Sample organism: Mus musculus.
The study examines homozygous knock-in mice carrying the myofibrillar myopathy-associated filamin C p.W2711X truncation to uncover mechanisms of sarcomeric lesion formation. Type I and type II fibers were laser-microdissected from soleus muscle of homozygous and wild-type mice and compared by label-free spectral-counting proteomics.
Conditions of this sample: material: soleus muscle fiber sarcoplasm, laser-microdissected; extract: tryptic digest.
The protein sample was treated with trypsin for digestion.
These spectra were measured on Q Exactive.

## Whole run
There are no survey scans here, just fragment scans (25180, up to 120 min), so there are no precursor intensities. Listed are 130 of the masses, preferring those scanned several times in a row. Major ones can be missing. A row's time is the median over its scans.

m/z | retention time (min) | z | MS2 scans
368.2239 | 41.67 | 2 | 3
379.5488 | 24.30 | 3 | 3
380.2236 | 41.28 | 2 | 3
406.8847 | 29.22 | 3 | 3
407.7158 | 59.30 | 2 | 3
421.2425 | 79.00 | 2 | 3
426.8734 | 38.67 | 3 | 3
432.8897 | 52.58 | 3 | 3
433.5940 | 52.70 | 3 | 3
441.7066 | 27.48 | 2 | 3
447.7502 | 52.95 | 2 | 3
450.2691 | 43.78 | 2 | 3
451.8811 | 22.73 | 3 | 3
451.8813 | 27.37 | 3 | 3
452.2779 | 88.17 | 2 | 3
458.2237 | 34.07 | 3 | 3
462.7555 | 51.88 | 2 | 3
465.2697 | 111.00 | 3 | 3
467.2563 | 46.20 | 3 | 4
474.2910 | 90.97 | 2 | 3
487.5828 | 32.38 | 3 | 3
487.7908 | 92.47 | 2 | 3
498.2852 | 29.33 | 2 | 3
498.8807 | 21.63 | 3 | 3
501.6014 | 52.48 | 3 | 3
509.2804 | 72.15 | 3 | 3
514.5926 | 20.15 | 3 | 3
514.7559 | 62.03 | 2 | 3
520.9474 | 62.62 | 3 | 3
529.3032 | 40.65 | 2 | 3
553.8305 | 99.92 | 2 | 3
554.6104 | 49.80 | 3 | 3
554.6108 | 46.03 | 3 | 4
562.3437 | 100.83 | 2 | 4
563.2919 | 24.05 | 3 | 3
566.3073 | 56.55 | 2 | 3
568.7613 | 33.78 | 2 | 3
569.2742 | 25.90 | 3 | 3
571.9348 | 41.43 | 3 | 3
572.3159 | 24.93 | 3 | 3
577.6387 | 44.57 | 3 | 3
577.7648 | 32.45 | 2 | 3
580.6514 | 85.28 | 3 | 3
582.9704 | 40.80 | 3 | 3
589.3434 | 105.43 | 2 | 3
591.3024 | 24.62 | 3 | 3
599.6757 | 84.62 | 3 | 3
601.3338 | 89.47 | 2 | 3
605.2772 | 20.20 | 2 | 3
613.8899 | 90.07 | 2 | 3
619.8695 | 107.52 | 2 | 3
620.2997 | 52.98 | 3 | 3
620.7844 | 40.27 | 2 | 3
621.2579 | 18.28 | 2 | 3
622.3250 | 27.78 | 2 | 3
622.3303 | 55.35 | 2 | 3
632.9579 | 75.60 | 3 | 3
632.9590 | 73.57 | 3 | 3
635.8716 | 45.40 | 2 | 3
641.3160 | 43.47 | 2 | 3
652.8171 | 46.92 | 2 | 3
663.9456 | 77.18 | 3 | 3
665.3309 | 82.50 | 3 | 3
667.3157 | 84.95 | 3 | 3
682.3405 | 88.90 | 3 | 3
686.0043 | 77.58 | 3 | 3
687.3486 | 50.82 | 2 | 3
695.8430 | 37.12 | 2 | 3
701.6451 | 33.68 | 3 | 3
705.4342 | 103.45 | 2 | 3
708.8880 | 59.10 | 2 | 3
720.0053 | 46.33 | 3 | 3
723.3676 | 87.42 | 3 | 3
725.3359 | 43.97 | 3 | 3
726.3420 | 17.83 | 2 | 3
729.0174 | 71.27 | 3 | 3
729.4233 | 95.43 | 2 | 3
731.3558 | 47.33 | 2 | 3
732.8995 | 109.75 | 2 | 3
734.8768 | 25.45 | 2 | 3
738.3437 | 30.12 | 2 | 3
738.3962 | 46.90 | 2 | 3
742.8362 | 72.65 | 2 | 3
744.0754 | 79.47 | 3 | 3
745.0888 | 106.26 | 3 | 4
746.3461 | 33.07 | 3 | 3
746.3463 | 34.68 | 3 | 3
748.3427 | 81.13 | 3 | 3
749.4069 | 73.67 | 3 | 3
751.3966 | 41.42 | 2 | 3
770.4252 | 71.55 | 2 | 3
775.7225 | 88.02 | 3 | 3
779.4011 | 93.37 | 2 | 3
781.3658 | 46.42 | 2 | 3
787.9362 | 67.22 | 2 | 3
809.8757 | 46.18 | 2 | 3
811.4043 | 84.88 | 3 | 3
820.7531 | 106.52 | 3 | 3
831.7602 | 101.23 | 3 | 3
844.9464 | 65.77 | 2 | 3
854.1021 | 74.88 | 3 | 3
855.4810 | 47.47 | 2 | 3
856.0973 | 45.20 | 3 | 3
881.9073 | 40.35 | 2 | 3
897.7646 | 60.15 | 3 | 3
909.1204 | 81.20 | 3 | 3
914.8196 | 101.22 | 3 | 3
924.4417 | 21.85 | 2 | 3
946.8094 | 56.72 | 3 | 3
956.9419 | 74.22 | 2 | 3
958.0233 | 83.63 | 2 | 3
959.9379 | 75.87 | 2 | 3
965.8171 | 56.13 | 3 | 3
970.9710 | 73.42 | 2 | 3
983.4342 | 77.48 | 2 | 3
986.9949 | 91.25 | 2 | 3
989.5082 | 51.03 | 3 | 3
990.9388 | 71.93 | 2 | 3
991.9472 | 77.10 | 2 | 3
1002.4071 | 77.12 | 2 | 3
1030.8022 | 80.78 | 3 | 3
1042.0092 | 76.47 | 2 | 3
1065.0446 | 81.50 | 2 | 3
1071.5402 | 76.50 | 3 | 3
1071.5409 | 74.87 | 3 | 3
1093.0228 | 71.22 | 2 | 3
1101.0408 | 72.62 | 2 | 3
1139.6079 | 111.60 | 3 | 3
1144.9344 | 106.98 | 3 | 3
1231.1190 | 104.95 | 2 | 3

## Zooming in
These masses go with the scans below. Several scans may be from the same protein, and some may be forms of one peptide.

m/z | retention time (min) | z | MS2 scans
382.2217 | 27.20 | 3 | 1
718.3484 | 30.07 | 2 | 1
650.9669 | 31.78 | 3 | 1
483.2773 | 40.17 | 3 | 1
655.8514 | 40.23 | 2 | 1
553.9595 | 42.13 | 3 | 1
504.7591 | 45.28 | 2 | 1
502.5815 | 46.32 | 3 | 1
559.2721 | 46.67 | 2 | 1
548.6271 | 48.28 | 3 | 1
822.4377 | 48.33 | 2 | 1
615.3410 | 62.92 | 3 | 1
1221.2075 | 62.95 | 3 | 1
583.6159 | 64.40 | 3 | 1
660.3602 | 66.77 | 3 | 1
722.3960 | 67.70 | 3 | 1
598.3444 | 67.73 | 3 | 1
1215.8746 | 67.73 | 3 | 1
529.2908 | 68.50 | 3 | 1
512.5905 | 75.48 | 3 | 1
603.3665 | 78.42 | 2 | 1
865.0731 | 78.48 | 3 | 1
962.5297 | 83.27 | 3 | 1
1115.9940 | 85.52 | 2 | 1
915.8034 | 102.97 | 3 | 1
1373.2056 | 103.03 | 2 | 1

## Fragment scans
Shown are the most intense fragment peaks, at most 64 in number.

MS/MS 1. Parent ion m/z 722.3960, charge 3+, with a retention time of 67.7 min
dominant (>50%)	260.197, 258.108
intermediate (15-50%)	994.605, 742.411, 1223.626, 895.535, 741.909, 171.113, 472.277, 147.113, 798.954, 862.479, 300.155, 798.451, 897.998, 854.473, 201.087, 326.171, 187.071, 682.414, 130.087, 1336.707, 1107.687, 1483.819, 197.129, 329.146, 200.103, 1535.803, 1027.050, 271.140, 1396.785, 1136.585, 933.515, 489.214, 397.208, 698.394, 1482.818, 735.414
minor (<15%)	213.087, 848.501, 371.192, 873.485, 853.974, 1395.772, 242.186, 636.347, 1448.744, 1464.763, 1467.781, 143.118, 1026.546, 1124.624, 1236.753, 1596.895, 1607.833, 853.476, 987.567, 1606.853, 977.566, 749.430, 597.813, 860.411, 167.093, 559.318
ID: LGEAAQLSC(cam)QIVGRPLPDIK
Estimated confidence: almost certain
Interpreted peaks:
130.09: y1-NH3
143.12: a2
147.11: y1
171.11: b2
187.07: internal-GE
200.10: internal-AQ
201.09: internal-EA
213.09: internal-PD
242.19: y2-H2O
258.11: internal-GEA
260.20: y2
271.14: internal-AAQ
300.16: b3
326.17: internal-LPD
329.15: internal-GEAA
371.19: b4
472.28: y4
489.21: internal-QLSC(cam)
682.41: y6
698.39: y12++
741.91: y13++
742.41: y13++ 13C
798.45: y14++
798.95: y14++ 13C
853.48: y15-H2O++
853.97: y15-NH3++
862.48: y15++
895.54: y8
898.00: y16++
933.52: y17++
994.61: y9
1026.55: y19++
1027.05: y19++ 13C
1107.69: y10
1395.77: y12
1482.82: y13
1483.82: y13 13C

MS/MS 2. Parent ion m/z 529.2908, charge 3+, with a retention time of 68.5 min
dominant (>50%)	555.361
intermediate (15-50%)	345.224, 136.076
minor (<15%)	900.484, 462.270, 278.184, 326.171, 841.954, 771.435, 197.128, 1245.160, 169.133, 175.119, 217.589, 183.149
ID: YGLGVPVESEPIVAR
Estimated confidence: highly likely
Interpreted peaks:
136.08: Imm-Y
169.13: internal-VP-CO
175.12: y1
197.13: internal-VP
278.18: y5++
326.17: internal-PVE
345.22: y3
555.36: y5
771.44: y7
900.48: y8

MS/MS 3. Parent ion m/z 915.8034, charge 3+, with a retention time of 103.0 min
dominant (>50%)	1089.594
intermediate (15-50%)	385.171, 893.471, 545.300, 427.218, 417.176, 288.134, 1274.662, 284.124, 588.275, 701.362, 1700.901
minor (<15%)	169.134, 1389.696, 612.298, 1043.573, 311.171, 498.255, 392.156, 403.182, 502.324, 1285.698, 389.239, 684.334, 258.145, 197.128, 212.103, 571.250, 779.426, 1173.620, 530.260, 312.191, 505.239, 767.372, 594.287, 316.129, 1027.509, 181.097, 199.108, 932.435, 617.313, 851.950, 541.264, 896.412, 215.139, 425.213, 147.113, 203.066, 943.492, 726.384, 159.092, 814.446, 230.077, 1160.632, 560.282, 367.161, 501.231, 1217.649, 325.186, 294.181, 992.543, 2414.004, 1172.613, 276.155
ID: DSVTITWEIPTIDGGAPVNNYIIEK
Estimated confidence: almost certain
Interpreted peaks:
147.11: y1
159.09: Imm-W
169.13: internal-PV-CO
181.10: internal-PT-H2O
197.13: internal-PV
199.11: internal-PT
203.07: b2
215.14: internal-TI
230.08: internal-DGG
258.15: y2-H2O
276.16: y2
284.12: b3-H2O
288.13: internal-TW
294.18: internal-IPT-H2O
311.17: internal-PVN
312.19: internal-IPT
316.13: internal-WE
325.19: internal-GAPV
385.17: b4-H2O
389.24: y3
392.16: internal-NNY
403.18: b4
417.18: internal-TWE
425.21: internal-PVNN
427.22: internal-PTID
498.26: b5-H2O
502.32: y4
505.24: internal-NNYI
530.26: internal-ITWE
541.26: internal-PTIDGG
545.30: y9++
588.28: internal-PVNNY
617.31: b6
701.36: internal-PVNNYI
779.43: y6
893.47: y7
932.44: b8
992.54: y8
1027.51: b9-H2O
1089.59: y9
1160.63: y10
1217.65: y11
1274.66: y12
1389.70: y13

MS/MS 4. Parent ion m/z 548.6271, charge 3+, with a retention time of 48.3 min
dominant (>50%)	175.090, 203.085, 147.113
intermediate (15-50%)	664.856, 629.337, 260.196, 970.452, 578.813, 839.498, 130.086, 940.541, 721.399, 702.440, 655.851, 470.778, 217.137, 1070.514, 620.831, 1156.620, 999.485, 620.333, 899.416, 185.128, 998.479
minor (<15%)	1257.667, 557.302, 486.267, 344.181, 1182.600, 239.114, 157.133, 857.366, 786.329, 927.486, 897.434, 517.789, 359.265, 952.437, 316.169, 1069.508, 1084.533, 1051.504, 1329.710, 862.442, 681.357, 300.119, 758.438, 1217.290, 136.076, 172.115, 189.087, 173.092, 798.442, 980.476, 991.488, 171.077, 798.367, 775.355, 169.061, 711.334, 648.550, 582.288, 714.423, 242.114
ID: AMIATSETHTELVIK
Estimated confidence: almost certain
Interpreted peaks:
130.09: y1-NH3
147.11: y1
157.13: internal-IA-CO
171.08: internal-TS-H2O
173.09: internal-AT
175.09: a2
185.13: internal-IA
189.09: internal-TS
203.09: b2
239.11: internal-TH
260.20: y2
316.17: b3
344.18: internal-TEL
359.27: y3
470.78: y8++
578.81: y10++
620.33: y11-H2O++
620.83: y11-H2O++ 13C
629.34: y11++
655.85: y12-H2O++
664.86: y12++
702.44: y6
721.40: y13++
839.50: y7
940.54: y8
1156.62: y10
1257.67: y11

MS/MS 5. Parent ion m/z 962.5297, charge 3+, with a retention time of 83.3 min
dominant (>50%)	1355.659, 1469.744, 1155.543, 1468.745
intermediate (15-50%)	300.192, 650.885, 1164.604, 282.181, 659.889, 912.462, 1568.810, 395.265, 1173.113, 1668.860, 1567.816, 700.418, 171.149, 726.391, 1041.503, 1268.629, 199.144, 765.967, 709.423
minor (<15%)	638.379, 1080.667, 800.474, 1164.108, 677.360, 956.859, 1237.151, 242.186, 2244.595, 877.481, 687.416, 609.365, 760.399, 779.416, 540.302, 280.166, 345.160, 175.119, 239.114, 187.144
ID: VVTLKPTVLEHTVISLNEGEQYLFR
Estimated confidence: almost certain
Interpreted peaks:
171.15: a2
175.12: y1
199.14: b2
239.11: internal-HT
242.19: internal-LK
282.18: b3-H2O
300.19: b3
395.27: b4-H2O
540.30: internal-PTVLE
609.37: b11++
650.89: b12-H2O++
659.89: b12++
677.36: internal-PTVLEH
700.42: b13-H2O++
709.42: b13++
726.39: y5
765.97: b14++
800.47: b15-H2O++
912.46: y7
956.86: p-NH3+++
1041.50: y8
1080.67: b10
1155.54: y9
1164.11: y20-H2O++
1164.60: y20-NH3++
1173.11: y20++
1237.15: y21++
1268.63: y10
1355.66: y11
1468.75: y12
1469.74: y12 13C
1567.82: y13
1568.81: y13 13C
1668.86: y14

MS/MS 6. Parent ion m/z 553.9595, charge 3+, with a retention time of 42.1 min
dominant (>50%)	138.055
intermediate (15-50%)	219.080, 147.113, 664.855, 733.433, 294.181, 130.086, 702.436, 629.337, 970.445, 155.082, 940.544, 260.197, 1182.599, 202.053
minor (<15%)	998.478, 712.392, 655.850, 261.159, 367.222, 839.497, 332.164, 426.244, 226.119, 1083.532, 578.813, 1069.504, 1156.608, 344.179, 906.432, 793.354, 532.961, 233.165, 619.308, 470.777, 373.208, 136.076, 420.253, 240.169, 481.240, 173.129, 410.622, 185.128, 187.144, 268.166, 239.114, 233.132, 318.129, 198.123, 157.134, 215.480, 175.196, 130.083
Relative to scan 4, this peptide measures about 16.00 Da heavier. The peaks in common include scan 4's y2, y6, y7, y8, y8++, y10++, y11++ and y12++. Moved by the same mass: scan 4's b2 to 219.08, b3 to 332.16.
ID: AM(ox)IATSETHTELVIK
Estimated confidence: almost certain
Interpreted peaks:
130.09: y1-NH3
147.11: y1
155.08: b2-CH4SO
157.13: internal-IA-CO
185.13: internal-IA
219.08: b2
239.11: internal-TH
260.20: y2
268.17: b3-CH4SO
318.13: internal-TSE
332.16: b3
344.18: internal-TEL
373.21: internal-IATS
420.25: y7++
470.78: y8++
481.24: internal-HTEL
578.81: y10++
629.34: y11++
655.85: y12-H2O++
664.86: y12++
702.44: y6
712.39: y13-H2O++
839.50: y7
940.54: y8

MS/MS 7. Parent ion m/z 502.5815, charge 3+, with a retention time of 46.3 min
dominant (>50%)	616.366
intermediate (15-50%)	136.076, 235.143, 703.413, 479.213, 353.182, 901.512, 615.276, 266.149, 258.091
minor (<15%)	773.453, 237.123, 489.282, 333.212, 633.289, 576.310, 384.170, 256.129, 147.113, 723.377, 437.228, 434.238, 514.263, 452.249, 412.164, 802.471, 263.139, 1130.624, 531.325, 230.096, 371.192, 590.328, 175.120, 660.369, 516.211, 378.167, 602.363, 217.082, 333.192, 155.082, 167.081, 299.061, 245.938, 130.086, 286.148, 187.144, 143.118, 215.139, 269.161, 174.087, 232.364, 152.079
ID: VYDTPGPC(cam)PSVSVK
Estimated confidence: almost certain
Interpreted peaks:
130.09: y1-NH3
136.08: Imm-Y
147.11: y1
155.08: internal-PG
217.08: internal-DT
230.10: internal-PC(cam)-CO
235.14: a2
256.13: internal-TPG
258.09: internal-PC(cam)
263.14: b2
333.21: y3
353.18: internal-TPGP
371.19: internal-PSVS
378.17: b3
412.16: internal-PGPC(cam)
437.23: y8++
479.21: b4
514.26: y10++
615.28: b6-H2O
616.37: y6
633.29: b6
Further peaks fit a co-eluting peptide: LTYTQQLEDLKR, 3+, precursor 503.28. Ions: y1 175.12, b2 215.14, y4 531.33, y5 660.37, y6 773.45, y7 901.51, y9 1130.62

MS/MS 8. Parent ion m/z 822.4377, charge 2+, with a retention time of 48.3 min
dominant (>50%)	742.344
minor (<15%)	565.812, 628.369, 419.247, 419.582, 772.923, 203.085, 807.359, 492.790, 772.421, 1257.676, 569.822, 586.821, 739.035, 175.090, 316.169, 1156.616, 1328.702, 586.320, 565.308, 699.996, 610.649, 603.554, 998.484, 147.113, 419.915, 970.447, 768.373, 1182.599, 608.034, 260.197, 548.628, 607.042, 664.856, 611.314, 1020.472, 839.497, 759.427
The same neutral mass as scan 4, at another charge and at about the same time. Recurring here: that scan's b2, b3, y1, y2, y7, y10, y11 and y12++.
ID: AMIATSETHTELVIK
Estimated confidence: highly likely
Interpreted peaks:
147.11: y1
175.09: a2
203.09: b2
260.20: y2
316.17: b3
664.86: y12++
839.50: y7
1156.62: y10
1257.68: y11
1328.70: y12

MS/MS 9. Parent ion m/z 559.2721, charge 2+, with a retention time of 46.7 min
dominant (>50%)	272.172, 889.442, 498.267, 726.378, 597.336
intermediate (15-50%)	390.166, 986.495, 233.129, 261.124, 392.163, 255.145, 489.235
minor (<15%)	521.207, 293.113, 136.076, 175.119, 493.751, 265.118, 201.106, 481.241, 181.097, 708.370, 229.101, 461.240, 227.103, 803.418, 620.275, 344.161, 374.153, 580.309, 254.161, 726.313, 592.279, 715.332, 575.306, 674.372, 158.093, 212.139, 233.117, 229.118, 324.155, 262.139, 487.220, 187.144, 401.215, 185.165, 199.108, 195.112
ID: MPYEVPEPR
Estimated confidence: almost certain
Interpreted peaks:
136.08: Imm-Y
158.09: y1-NH3
175.12: y1
199.11: internal-PE-CO
201.11: a2
227.10: internal-PE
229.10: b2
229.12: internal-EV
233.13: internal-PY-CO
254.16: y2-H2O
255.15: y2-NH3
261.12: internal-PY
265.12: internal-YE-CO
272.17: y2
293.11: internal-YE
324.16: internal-PEP
374.15: b3-H2O
390.17: internal-PYE
392.16: b3
401.22: y3
481.24: y4-NH3
489.24: internal-PYEV
493.75: y8++
498.27: y4
521.21: b4
580.31: y5-NH3
592.28: a5
597.34: y5
620.28: b5
708.37: y6-H2O
715.33: internal-PYEVPE
726.38: y6
889.44: y7
986.50: y8

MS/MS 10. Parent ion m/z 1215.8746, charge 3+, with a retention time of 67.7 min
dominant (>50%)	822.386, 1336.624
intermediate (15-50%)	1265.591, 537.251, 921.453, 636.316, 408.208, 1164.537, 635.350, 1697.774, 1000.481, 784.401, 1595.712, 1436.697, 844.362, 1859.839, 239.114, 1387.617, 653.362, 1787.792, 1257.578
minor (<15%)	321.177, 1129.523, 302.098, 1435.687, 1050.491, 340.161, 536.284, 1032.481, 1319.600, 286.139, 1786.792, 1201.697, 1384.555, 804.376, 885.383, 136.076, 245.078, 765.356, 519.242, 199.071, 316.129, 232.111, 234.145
ID: THTLTVMTDEQEDEGVYTC(cam)VATNEVGEVESSSK
Estimated confidence: almost certain
Interpreted peaks:
136.08: Imm-Y
234.15: y2
239.11: b2
245.08: internal-DE
286.14: internal-EGV
302.10: internal-DEG
321.18: y3
340.16: b3
408.21: y4
519.24: y5-H2O
536.28: b5-H2O
537.25: y5
635.35: b6-H2O
636.32: y6
653.36: b6
765.36: y7
784.40: b7
804.38: y8-H2O
822.39: y8
844.36: b15++
885.38: b16-NH3++
921.45: y9
1000.48: b9
1032.48: y10-H2O
1050.49: y10
1129.52: b10
1164.54: y11
1257.58: b11
1265.59: y12
1319.60: y13-NH3
1336.62: y13
1435.69: y14
1595.71: y15
1786.79: b16
1787.79: b16 13C
1859.84: y17

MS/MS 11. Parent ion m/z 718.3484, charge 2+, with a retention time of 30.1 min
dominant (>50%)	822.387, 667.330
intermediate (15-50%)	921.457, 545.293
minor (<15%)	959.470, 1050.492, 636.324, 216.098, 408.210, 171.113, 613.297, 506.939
Compared with scan 10, this peptide measures about 2209.92 Da lighter. Recurring here: that scan's y4, y6, y8, y9 and y10.
ID: VATNEVGEVESSSK
Estimated confidence: highly likely
Interpreted peaks:
171.11: b2
216.10: internal-TN
408.21: y4
636.32: y6
822.39: y8
921.46: y9
1050.49: y10

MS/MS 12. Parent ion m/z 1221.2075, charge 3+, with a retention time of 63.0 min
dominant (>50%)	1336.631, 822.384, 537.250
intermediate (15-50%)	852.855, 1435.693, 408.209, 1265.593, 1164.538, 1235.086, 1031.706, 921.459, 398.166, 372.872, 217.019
Relative to scan 10, the neutral mass is about 16.00 Da heavier. The peaks in common include that scan's y4, y5, y8, y9, y11, y12, y13 and y14.
ID: THTLTVM(ox)TDEQEDEGVYTC(cam)VATNEVGEVESSSK
Estimated confidence: highly likely
Interpreted peaks:
408.21: y4
537.25: y5
822.38: y8
921.46: y9
1164.54: y11
1265.59: y12
1336.63: y13
1435.69: y14

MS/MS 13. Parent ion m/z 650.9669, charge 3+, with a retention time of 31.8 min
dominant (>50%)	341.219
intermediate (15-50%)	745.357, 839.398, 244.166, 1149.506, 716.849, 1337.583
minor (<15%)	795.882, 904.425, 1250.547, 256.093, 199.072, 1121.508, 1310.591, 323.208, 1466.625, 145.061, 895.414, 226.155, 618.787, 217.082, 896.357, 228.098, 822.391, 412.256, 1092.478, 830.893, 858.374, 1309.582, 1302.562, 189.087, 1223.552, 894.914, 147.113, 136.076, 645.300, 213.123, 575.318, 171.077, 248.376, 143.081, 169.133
ID: GSESTGPVTC(cam)RDEYAPPK
Estimated confidence: almost certain
Interpreted peaks:
136.08: Imm-Y
145.06: b2
147.11: y1
171.08: internal-ST-H2O
189.09: internal-ST
199.07: internal-SE-H2O
217.08: internal-SE
226.16: y2-H2O
244.17: y2
256.09: b3-H2O
323.21: y3-H2O
341.22: y3
412.26: y4
575.32: y5
618.79: y10++
716.85: y12++
745.36: y13++
795.88: y14++
830.89: y15-NH3++
839.40: y15++
894.91: y16-H2O++
895.41: y16-NH3++

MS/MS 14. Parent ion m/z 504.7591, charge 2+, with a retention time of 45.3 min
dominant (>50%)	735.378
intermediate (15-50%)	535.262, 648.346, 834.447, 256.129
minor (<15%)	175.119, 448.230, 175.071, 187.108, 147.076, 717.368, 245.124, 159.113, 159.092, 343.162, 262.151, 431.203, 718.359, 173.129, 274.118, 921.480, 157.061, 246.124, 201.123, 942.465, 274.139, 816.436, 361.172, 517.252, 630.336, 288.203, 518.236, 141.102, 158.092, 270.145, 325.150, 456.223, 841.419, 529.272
ID: SSVSLSWSR
Estimated confidence: almost certain
Interpreted peaks:
147.08: a2
157.06: b2-H2O
158.09: y1-NH3
159.09: Imm-W
159.11: internal-SV-CO
173.13: internal-SL-CO
175.07: b2
175.12: y1
187.11: internal-SV
201.12: internal-SL
245.12: y2-NH3
246.12: internal-SW-CO
256.13: b3-H2O
262.15: y2
274.12: internal-SW
274.14: b3
343.16: b4-H2O
361.17: b4
431.20: y3-NH3
448.23: y3
517.25: y4-H2O
518.24: y4-NH3
535.26: y4
630.34: y5-H2O
648.35: y5
717.37: y6-H2O
718.36: y6-NH3
735.38: y6
816.44: y7-H2O
834.45: y7
921.48: y8

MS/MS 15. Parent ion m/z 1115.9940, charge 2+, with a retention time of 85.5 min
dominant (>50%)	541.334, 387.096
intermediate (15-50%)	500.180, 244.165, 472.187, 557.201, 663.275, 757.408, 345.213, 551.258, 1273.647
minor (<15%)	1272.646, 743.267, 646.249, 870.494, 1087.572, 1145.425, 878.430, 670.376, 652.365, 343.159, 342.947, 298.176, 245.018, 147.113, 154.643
ID: C(cam)EN(-nh3)LGGESEWSEISEPVTPK
Estimated confidence: more likely than not
Interpreted peaks:
147.11: y1
244.17: y2
298.18: internal-PVT
345.21: y3
387.10: b3
472.19: a4
500.18: b4
541.33: y5
557.20: b5
652.37: y6-H2O
670.38: y6
743.27: b7
757.41: y7
870.49: y8
1145.43: b10
1272.65: y11

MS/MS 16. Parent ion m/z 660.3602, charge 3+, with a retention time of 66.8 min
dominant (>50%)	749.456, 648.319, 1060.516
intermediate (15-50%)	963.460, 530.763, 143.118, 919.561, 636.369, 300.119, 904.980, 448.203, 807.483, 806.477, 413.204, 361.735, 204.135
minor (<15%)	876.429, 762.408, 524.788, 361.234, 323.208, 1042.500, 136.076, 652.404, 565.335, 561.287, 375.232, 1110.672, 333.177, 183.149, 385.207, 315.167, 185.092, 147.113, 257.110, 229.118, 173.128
ID: GIPPKIEALPSDISIDEGK
Estimated confidence: almost certain
Interpreted peaks:
143.12: a2
147.11: y1
185.09: internal-PS
204.14: y2
229.12: internal-DI
300.12: internal-PSD
315.17: y3-H2O
323.21: internal-PPK
333.18: y3
413.20: internal-LPSD
448.20: y4
530.76: y10++
561.29: y5
565.34: internal-PPKIE
636.37: internal-PPKIEA
648.32: y6
652.40: internal-PKIEAL
806.48: b8
807.48: b8 13C
876.43: y8
904.98: y17++
919.56: b9
963.46: y9
1042.50: y10-H2O
1060.52: y10

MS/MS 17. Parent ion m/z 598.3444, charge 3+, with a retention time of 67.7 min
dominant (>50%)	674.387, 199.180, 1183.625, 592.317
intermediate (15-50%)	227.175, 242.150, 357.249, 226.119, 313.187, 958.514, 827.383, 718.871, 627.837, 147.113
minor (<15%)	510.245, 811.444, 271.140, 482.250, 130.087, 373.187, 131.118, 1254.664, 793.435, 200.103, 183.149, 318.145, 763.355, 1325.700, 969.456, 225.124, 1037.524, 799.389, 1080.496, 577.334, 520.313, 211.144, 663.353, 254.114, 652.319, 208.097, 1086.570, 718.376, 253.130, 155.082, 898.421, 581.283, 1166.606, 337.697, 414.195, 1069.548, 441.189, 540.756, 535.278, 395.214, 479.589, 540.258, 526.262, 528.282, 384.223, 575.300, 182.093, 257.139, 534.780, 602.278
ID: LLLQAAPQFHPGYPLK
Estimated confidence: almost certain
Interpreted peaks:
130.09: y1-NH3
147.11: y1
155.08: internal-PG
183.15: internal-PL-CO
199.18: a2
200.10: internal-QA
211.14: internal-PL
226.12: internal-PQ
227.18: b2
242.15: internal-LQ
271.14: internal-QAA
313.19: internal-LQA
318.15: internal-PGY
337.70: y6++
357.25: y3
373.19: internal-PQF
384.22: internal-LQAA
510.25: internal-PQFH
520.31: y4
528.28: internal-PGYPL
535.28: y9-NH3++
577.33: y5
592.32: y10++
627.84: y11++
663.35: y12++
674.39: y6
718.87: y13-NH3++
811.44: y7
958.51: y8
1069.55: y9-NH3
1086.57: y9
1166.61: y10-NH3
1183.63: y10
1254.66: y11
1325.70: y12

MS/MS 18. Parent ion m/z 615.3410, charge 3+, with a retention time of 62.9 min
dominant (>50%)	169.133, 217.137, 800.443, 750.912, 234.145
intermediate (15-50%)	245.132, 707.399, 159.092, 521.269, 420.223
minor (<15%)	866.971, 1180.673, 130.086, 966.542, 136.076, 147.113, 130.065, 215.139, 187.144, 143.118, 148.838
ID: LMVSVSGRPSPVITWSK
Estimated confidence: highly likely
Interpreted peaks:
130.09: y1-NH3
147.11: y1
159.09: Imm-W
187.14: internal-IT-CO
215.14: internal-IT
217.14: a2
234.15: y2
245.13: b2
420.22: y3
521.27: y4
707.40: y13++
750.91: y14++
800.44: y15++

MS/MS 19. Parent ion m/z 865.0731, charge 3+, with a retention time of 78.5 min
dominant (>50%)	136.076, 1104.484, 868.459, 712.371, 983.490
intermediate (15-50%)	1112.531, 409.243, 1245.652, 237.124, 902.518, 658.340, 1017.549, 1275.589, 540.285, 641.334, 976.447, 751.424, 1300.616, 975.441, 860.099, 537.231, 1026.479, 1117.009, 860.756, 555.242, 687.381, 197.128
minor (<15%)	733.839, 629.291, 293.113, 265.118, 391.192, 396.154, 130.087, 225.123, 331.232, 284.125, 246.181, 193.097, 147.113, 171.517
ID: (pyro)-QLENSEKYEITYEDGVATMYVK
Estimated confidence: almost certain
Interpreted peaks:
130.09: y1-NH3
136.08: Imm-Y
147.11: y1
197.13: a2
225.12: b2
237.12: internal-TY-CO
246.18: y2
265.12: internal-TY
293.11: internal-YE
409.24: y3
537.23: b5-H2O
540.29: y4
555.24: b5
629.29: y11-H2O++
641.33: y5
712.37: y6
868.46: y8
975.44: b8
976.45: b8 13C
983.49: y9
1104.48: b9
1112.53: y10
1275.59: y11
1300.62: b11-H2O

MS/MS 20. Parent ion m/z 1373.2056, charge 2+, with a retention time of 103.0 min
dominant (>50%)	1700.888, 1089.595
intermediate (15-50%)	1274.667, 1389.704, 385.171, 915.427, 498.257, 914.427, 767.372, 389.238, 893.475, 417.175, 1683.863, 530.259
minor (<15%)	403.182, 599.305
The same neutral mass as scan 3, in a different charge state and at about the same time. Shared peaks include that scan's b4, y3, y7, y9, y12 and y13.
ID: DSVTITWEIPTIDGGAPVNNYIIEK
Estimated confidence: highly likely
Interpreted peaks:
385.17: b4-H2O
389.24: y3
403.18: b4
417.18: internal-TWE
498.26: b5-H2O
530.26: internal-ITWE
599.31: b6-H2O
893.48: y7
914.43: b8-H2O
915.43: b8-H2O 13C
1089.60: y9
1274.67: y12
1389.70: y13
1683.86: y16-NH3
1700.89: y16

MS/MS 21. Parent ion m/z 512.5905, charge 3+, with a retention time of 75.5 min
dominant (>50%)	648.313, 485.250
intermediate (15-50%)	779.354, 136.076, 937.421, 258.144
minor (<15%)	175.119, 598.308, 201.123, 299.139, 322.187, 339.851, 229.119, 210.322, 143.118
ID: ISGLVEGTMYYFR
Estimated confidence: almost certain
Interpreted peaks:
136.08: Imm-Y
175.12: y1
201.12: b2
229.12: internal-VE
258.14: b3
322.19: y2
485.25: y3
648.31: y4
779.35: y5
937.42: y7

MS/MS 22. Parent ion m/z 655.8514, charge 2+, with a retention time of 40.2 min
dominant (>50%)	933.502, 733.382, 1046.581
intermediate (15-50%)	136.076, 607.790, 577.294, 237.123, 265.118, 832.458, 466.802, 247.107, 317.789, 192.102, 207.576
ID: YTLTVK(fo)NASGTK
Estimated confidence: about even
Interpreted peaks:
136.08: Imm-Y
237.12: a2
247.11: b2-H2O
265.12: b2
577.29: y6
733.38: y7
832.46: y8
933.50: y9
1046.58: y10

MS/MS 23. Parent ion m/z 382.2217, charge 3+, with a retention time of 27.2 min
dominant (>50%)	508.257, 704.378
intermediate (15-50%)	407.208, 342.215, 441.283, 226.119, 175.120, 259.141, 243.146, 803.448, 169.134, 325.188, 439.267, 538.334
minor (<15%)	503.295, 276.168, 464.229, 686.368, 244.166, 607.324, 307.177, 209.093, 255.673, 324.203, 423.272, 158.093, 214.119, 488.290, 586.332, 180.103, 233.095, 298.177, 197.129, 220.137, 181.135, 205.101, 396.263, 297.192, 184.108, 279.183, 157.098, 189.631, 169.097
ID: VNKVPVTMTR
Estimated confidence: almost certain
Interpreted peaks:
158.09: y1-NH3
169.13: internal-VP-CO
175.12: y1
197.13: internal-VP
205.10: internal-TM-CO
214.12: b2
233.10: internal-TM
243.15: internal-NK
259.14: y2-NH3
276.17: y2
298.18: internal-PVT
324.20: b3-H2O
325.19: b3-NH3
342.22: b3
407.21: y3
423.27: b4-H2O
439.27: internal-NKVP
441.28: b4
508.26: y4
538.33: b5
607.32: y5
686.37: y6-H2O
704.38: y6
803.45: y7

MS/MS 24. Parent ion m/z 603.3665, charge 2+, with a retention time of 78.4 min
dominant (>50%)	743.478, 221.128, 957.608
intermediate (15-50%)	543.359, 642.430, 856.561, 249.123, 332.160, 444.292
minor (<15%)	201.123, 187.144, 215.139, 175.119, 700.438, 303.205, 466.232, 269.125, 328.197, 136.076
ID: TFTITVVVIGR
Estimated confidence: almost certain
Interpreted peaks:
175.12: y1
187.14: internal-TI-CO
201.12: internal-TV
215.14: internal-TI
221.13: a2
249.12: b2
328.20: y3-NH3
332.16: b3-H2O
444.29: y4
543.36: y5
642.43: y6
743.48: y7
856.56: y8
957.61: y9

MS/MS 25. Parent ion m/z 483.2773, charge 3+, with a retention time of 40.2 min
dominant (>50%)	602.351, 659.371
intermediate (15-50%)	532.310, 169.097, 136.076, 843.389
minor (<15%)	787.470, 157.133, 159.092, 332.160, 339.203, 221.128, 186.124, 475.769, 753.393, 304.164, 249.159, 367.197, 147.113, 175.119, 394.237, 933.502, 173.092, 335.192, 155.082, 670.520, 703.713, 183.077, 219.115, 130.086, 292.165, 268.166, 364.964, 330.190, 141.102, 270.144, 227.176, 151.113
ID: EAAILYK(cam)PAVSTK
Estimated confidence: about even
Interpreted peaks:
130.09: y1-NH3
136.08: Imm-Y
141.10: internal-PA-CO
147.11: y1
169.10: internal-PA
173.09: a2
183.08: b2-H2O
227.18: internal-IL
268.17: internal-PAV
335.19: y3
367.20: b4-H2O
394.24: y7++
475.77: y8++
532.31: y9++
602.35: y6
787.47: y7
933.50: y8-NH3

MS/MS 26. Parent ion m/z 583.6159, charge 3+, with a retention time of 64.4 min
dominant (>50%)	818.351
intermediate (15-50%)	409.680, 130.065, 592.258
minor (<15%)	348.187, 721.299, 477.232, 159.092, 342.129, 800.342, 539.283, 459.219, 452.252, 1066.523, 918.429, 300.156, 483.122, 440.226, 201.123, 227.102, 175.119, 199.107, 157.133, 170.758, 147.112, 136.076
ID: TSVSLAWSVPEDEGGSK
Estimated confidence: highly likely
Interpreted peaks:
147.11: y1
159.09: Imm-W
199.11: internal-PE-CO
201.12: internal-SL
227.10: internal-PE
342.13: internal-PED
348.19: y4
409.68: y8++
477.23: y5
592.26: y6
721.30: y7
800.34: y8-H2O
818.35: y8

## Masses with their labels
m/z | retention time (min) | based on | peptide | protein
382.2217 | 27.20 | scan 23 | VNKVPVTMTR | Ttn
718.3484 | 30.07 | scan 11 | VATNEVGEVESSSK | Ttn
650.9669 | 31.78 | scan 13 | GSESTGPVTC(cam)RDEYAPPK | Ttn
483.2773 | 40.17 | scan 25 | EAAILYK(cam)PAVSTK (uncertain) | Ttn, if the peptide is right
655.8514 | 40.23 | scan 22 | YTLTVK(fo)NASGTK (only a guess) | Ttn, if the peptide is right
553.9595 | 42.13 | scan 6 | AM(ox)IATSETHTELVIK | Ttn
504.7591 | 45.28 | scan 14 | SSVSLSWSR | Ttn
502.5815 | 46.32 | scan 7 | VYDTPGPC(cam)PSVSVK | Ttn
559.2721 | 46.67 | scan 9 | MPYEVPEPR | Ttn
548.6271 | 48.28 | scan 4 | AMIATSETHTELVIK | Ttn
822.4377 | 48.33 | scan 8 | AMIATSETHTELVIK | Ttn
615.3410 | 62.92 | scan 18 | LMVSVSGRPSPVITWSK | Ttn
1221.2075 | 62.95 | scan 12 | THTLTVM(ox)TDEQEDEGVYTC(cam)VATNEVGEVESSSK | Ttn
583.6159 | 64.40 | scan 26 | TSVSLAWSVPEDEGGSK | Ttn
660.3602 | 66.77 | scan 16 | GIPPKIEALPSDISIDEGK | Ttn
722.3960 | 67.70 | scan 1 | LGEAAQLSC(cam)QIVGRPLPDIK | Ttn
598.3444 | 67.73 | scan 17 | LLLQAAPQFHPGYPLK | Ttn
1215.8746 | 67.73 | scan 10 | THTLTVMTDEQEDEGVYTC(cam)VATNEVGEVESSSK | Ttn
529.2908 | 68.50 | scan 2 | YGLGVPVESEPIVAR | Ttn
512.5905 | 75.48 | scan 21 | ISGLVEGTMYYFR | Ttn
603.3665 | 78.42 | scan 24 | TFTITVVVIGR | Ttn
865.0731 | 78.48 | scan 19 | (pyro)-QLENSEKYEITYEDGVATMYVK | Ttn
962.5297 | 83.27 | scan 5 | VVTLKPTVLEHTVISLNEGEQYLFR | Ttn
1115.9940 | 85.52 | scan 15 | C(cam)EN(-nh3)LGGESEWSEISEPVTPK (uncertain) | Ttn, if the peptide is right
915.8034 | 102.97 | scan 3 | DSVTITWEIPTIDGGAPVNNYIIEK | Ttn
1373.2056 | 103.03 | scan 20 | DSVTITWEIPTIDGGAPVNNYIIEK | Ttn

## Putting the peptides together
- Scans 1, 2, 3, 4, 5, 6, 7, 8, 9, 10, 11, 12, 13, 14, 16, 17, 18, 19, 20, 21, 23, 24 and 26: 19 peptides of Titin (Ttn, A2ASS6). These scans cover residues 30519-30529, 30817-30834, 31009-31023, 31255-31271, 31323-31336, 31341-31365, 31387-31399, 31473-31497, 31770-31779, 31836-31852, 31970-31984, 32133-32141, 32335-32354, 32376-32424, 33397-33418, 33758-33766 and 35115-35133 of its 35213 residues. Scans 15, 22 and 25 may belong here too.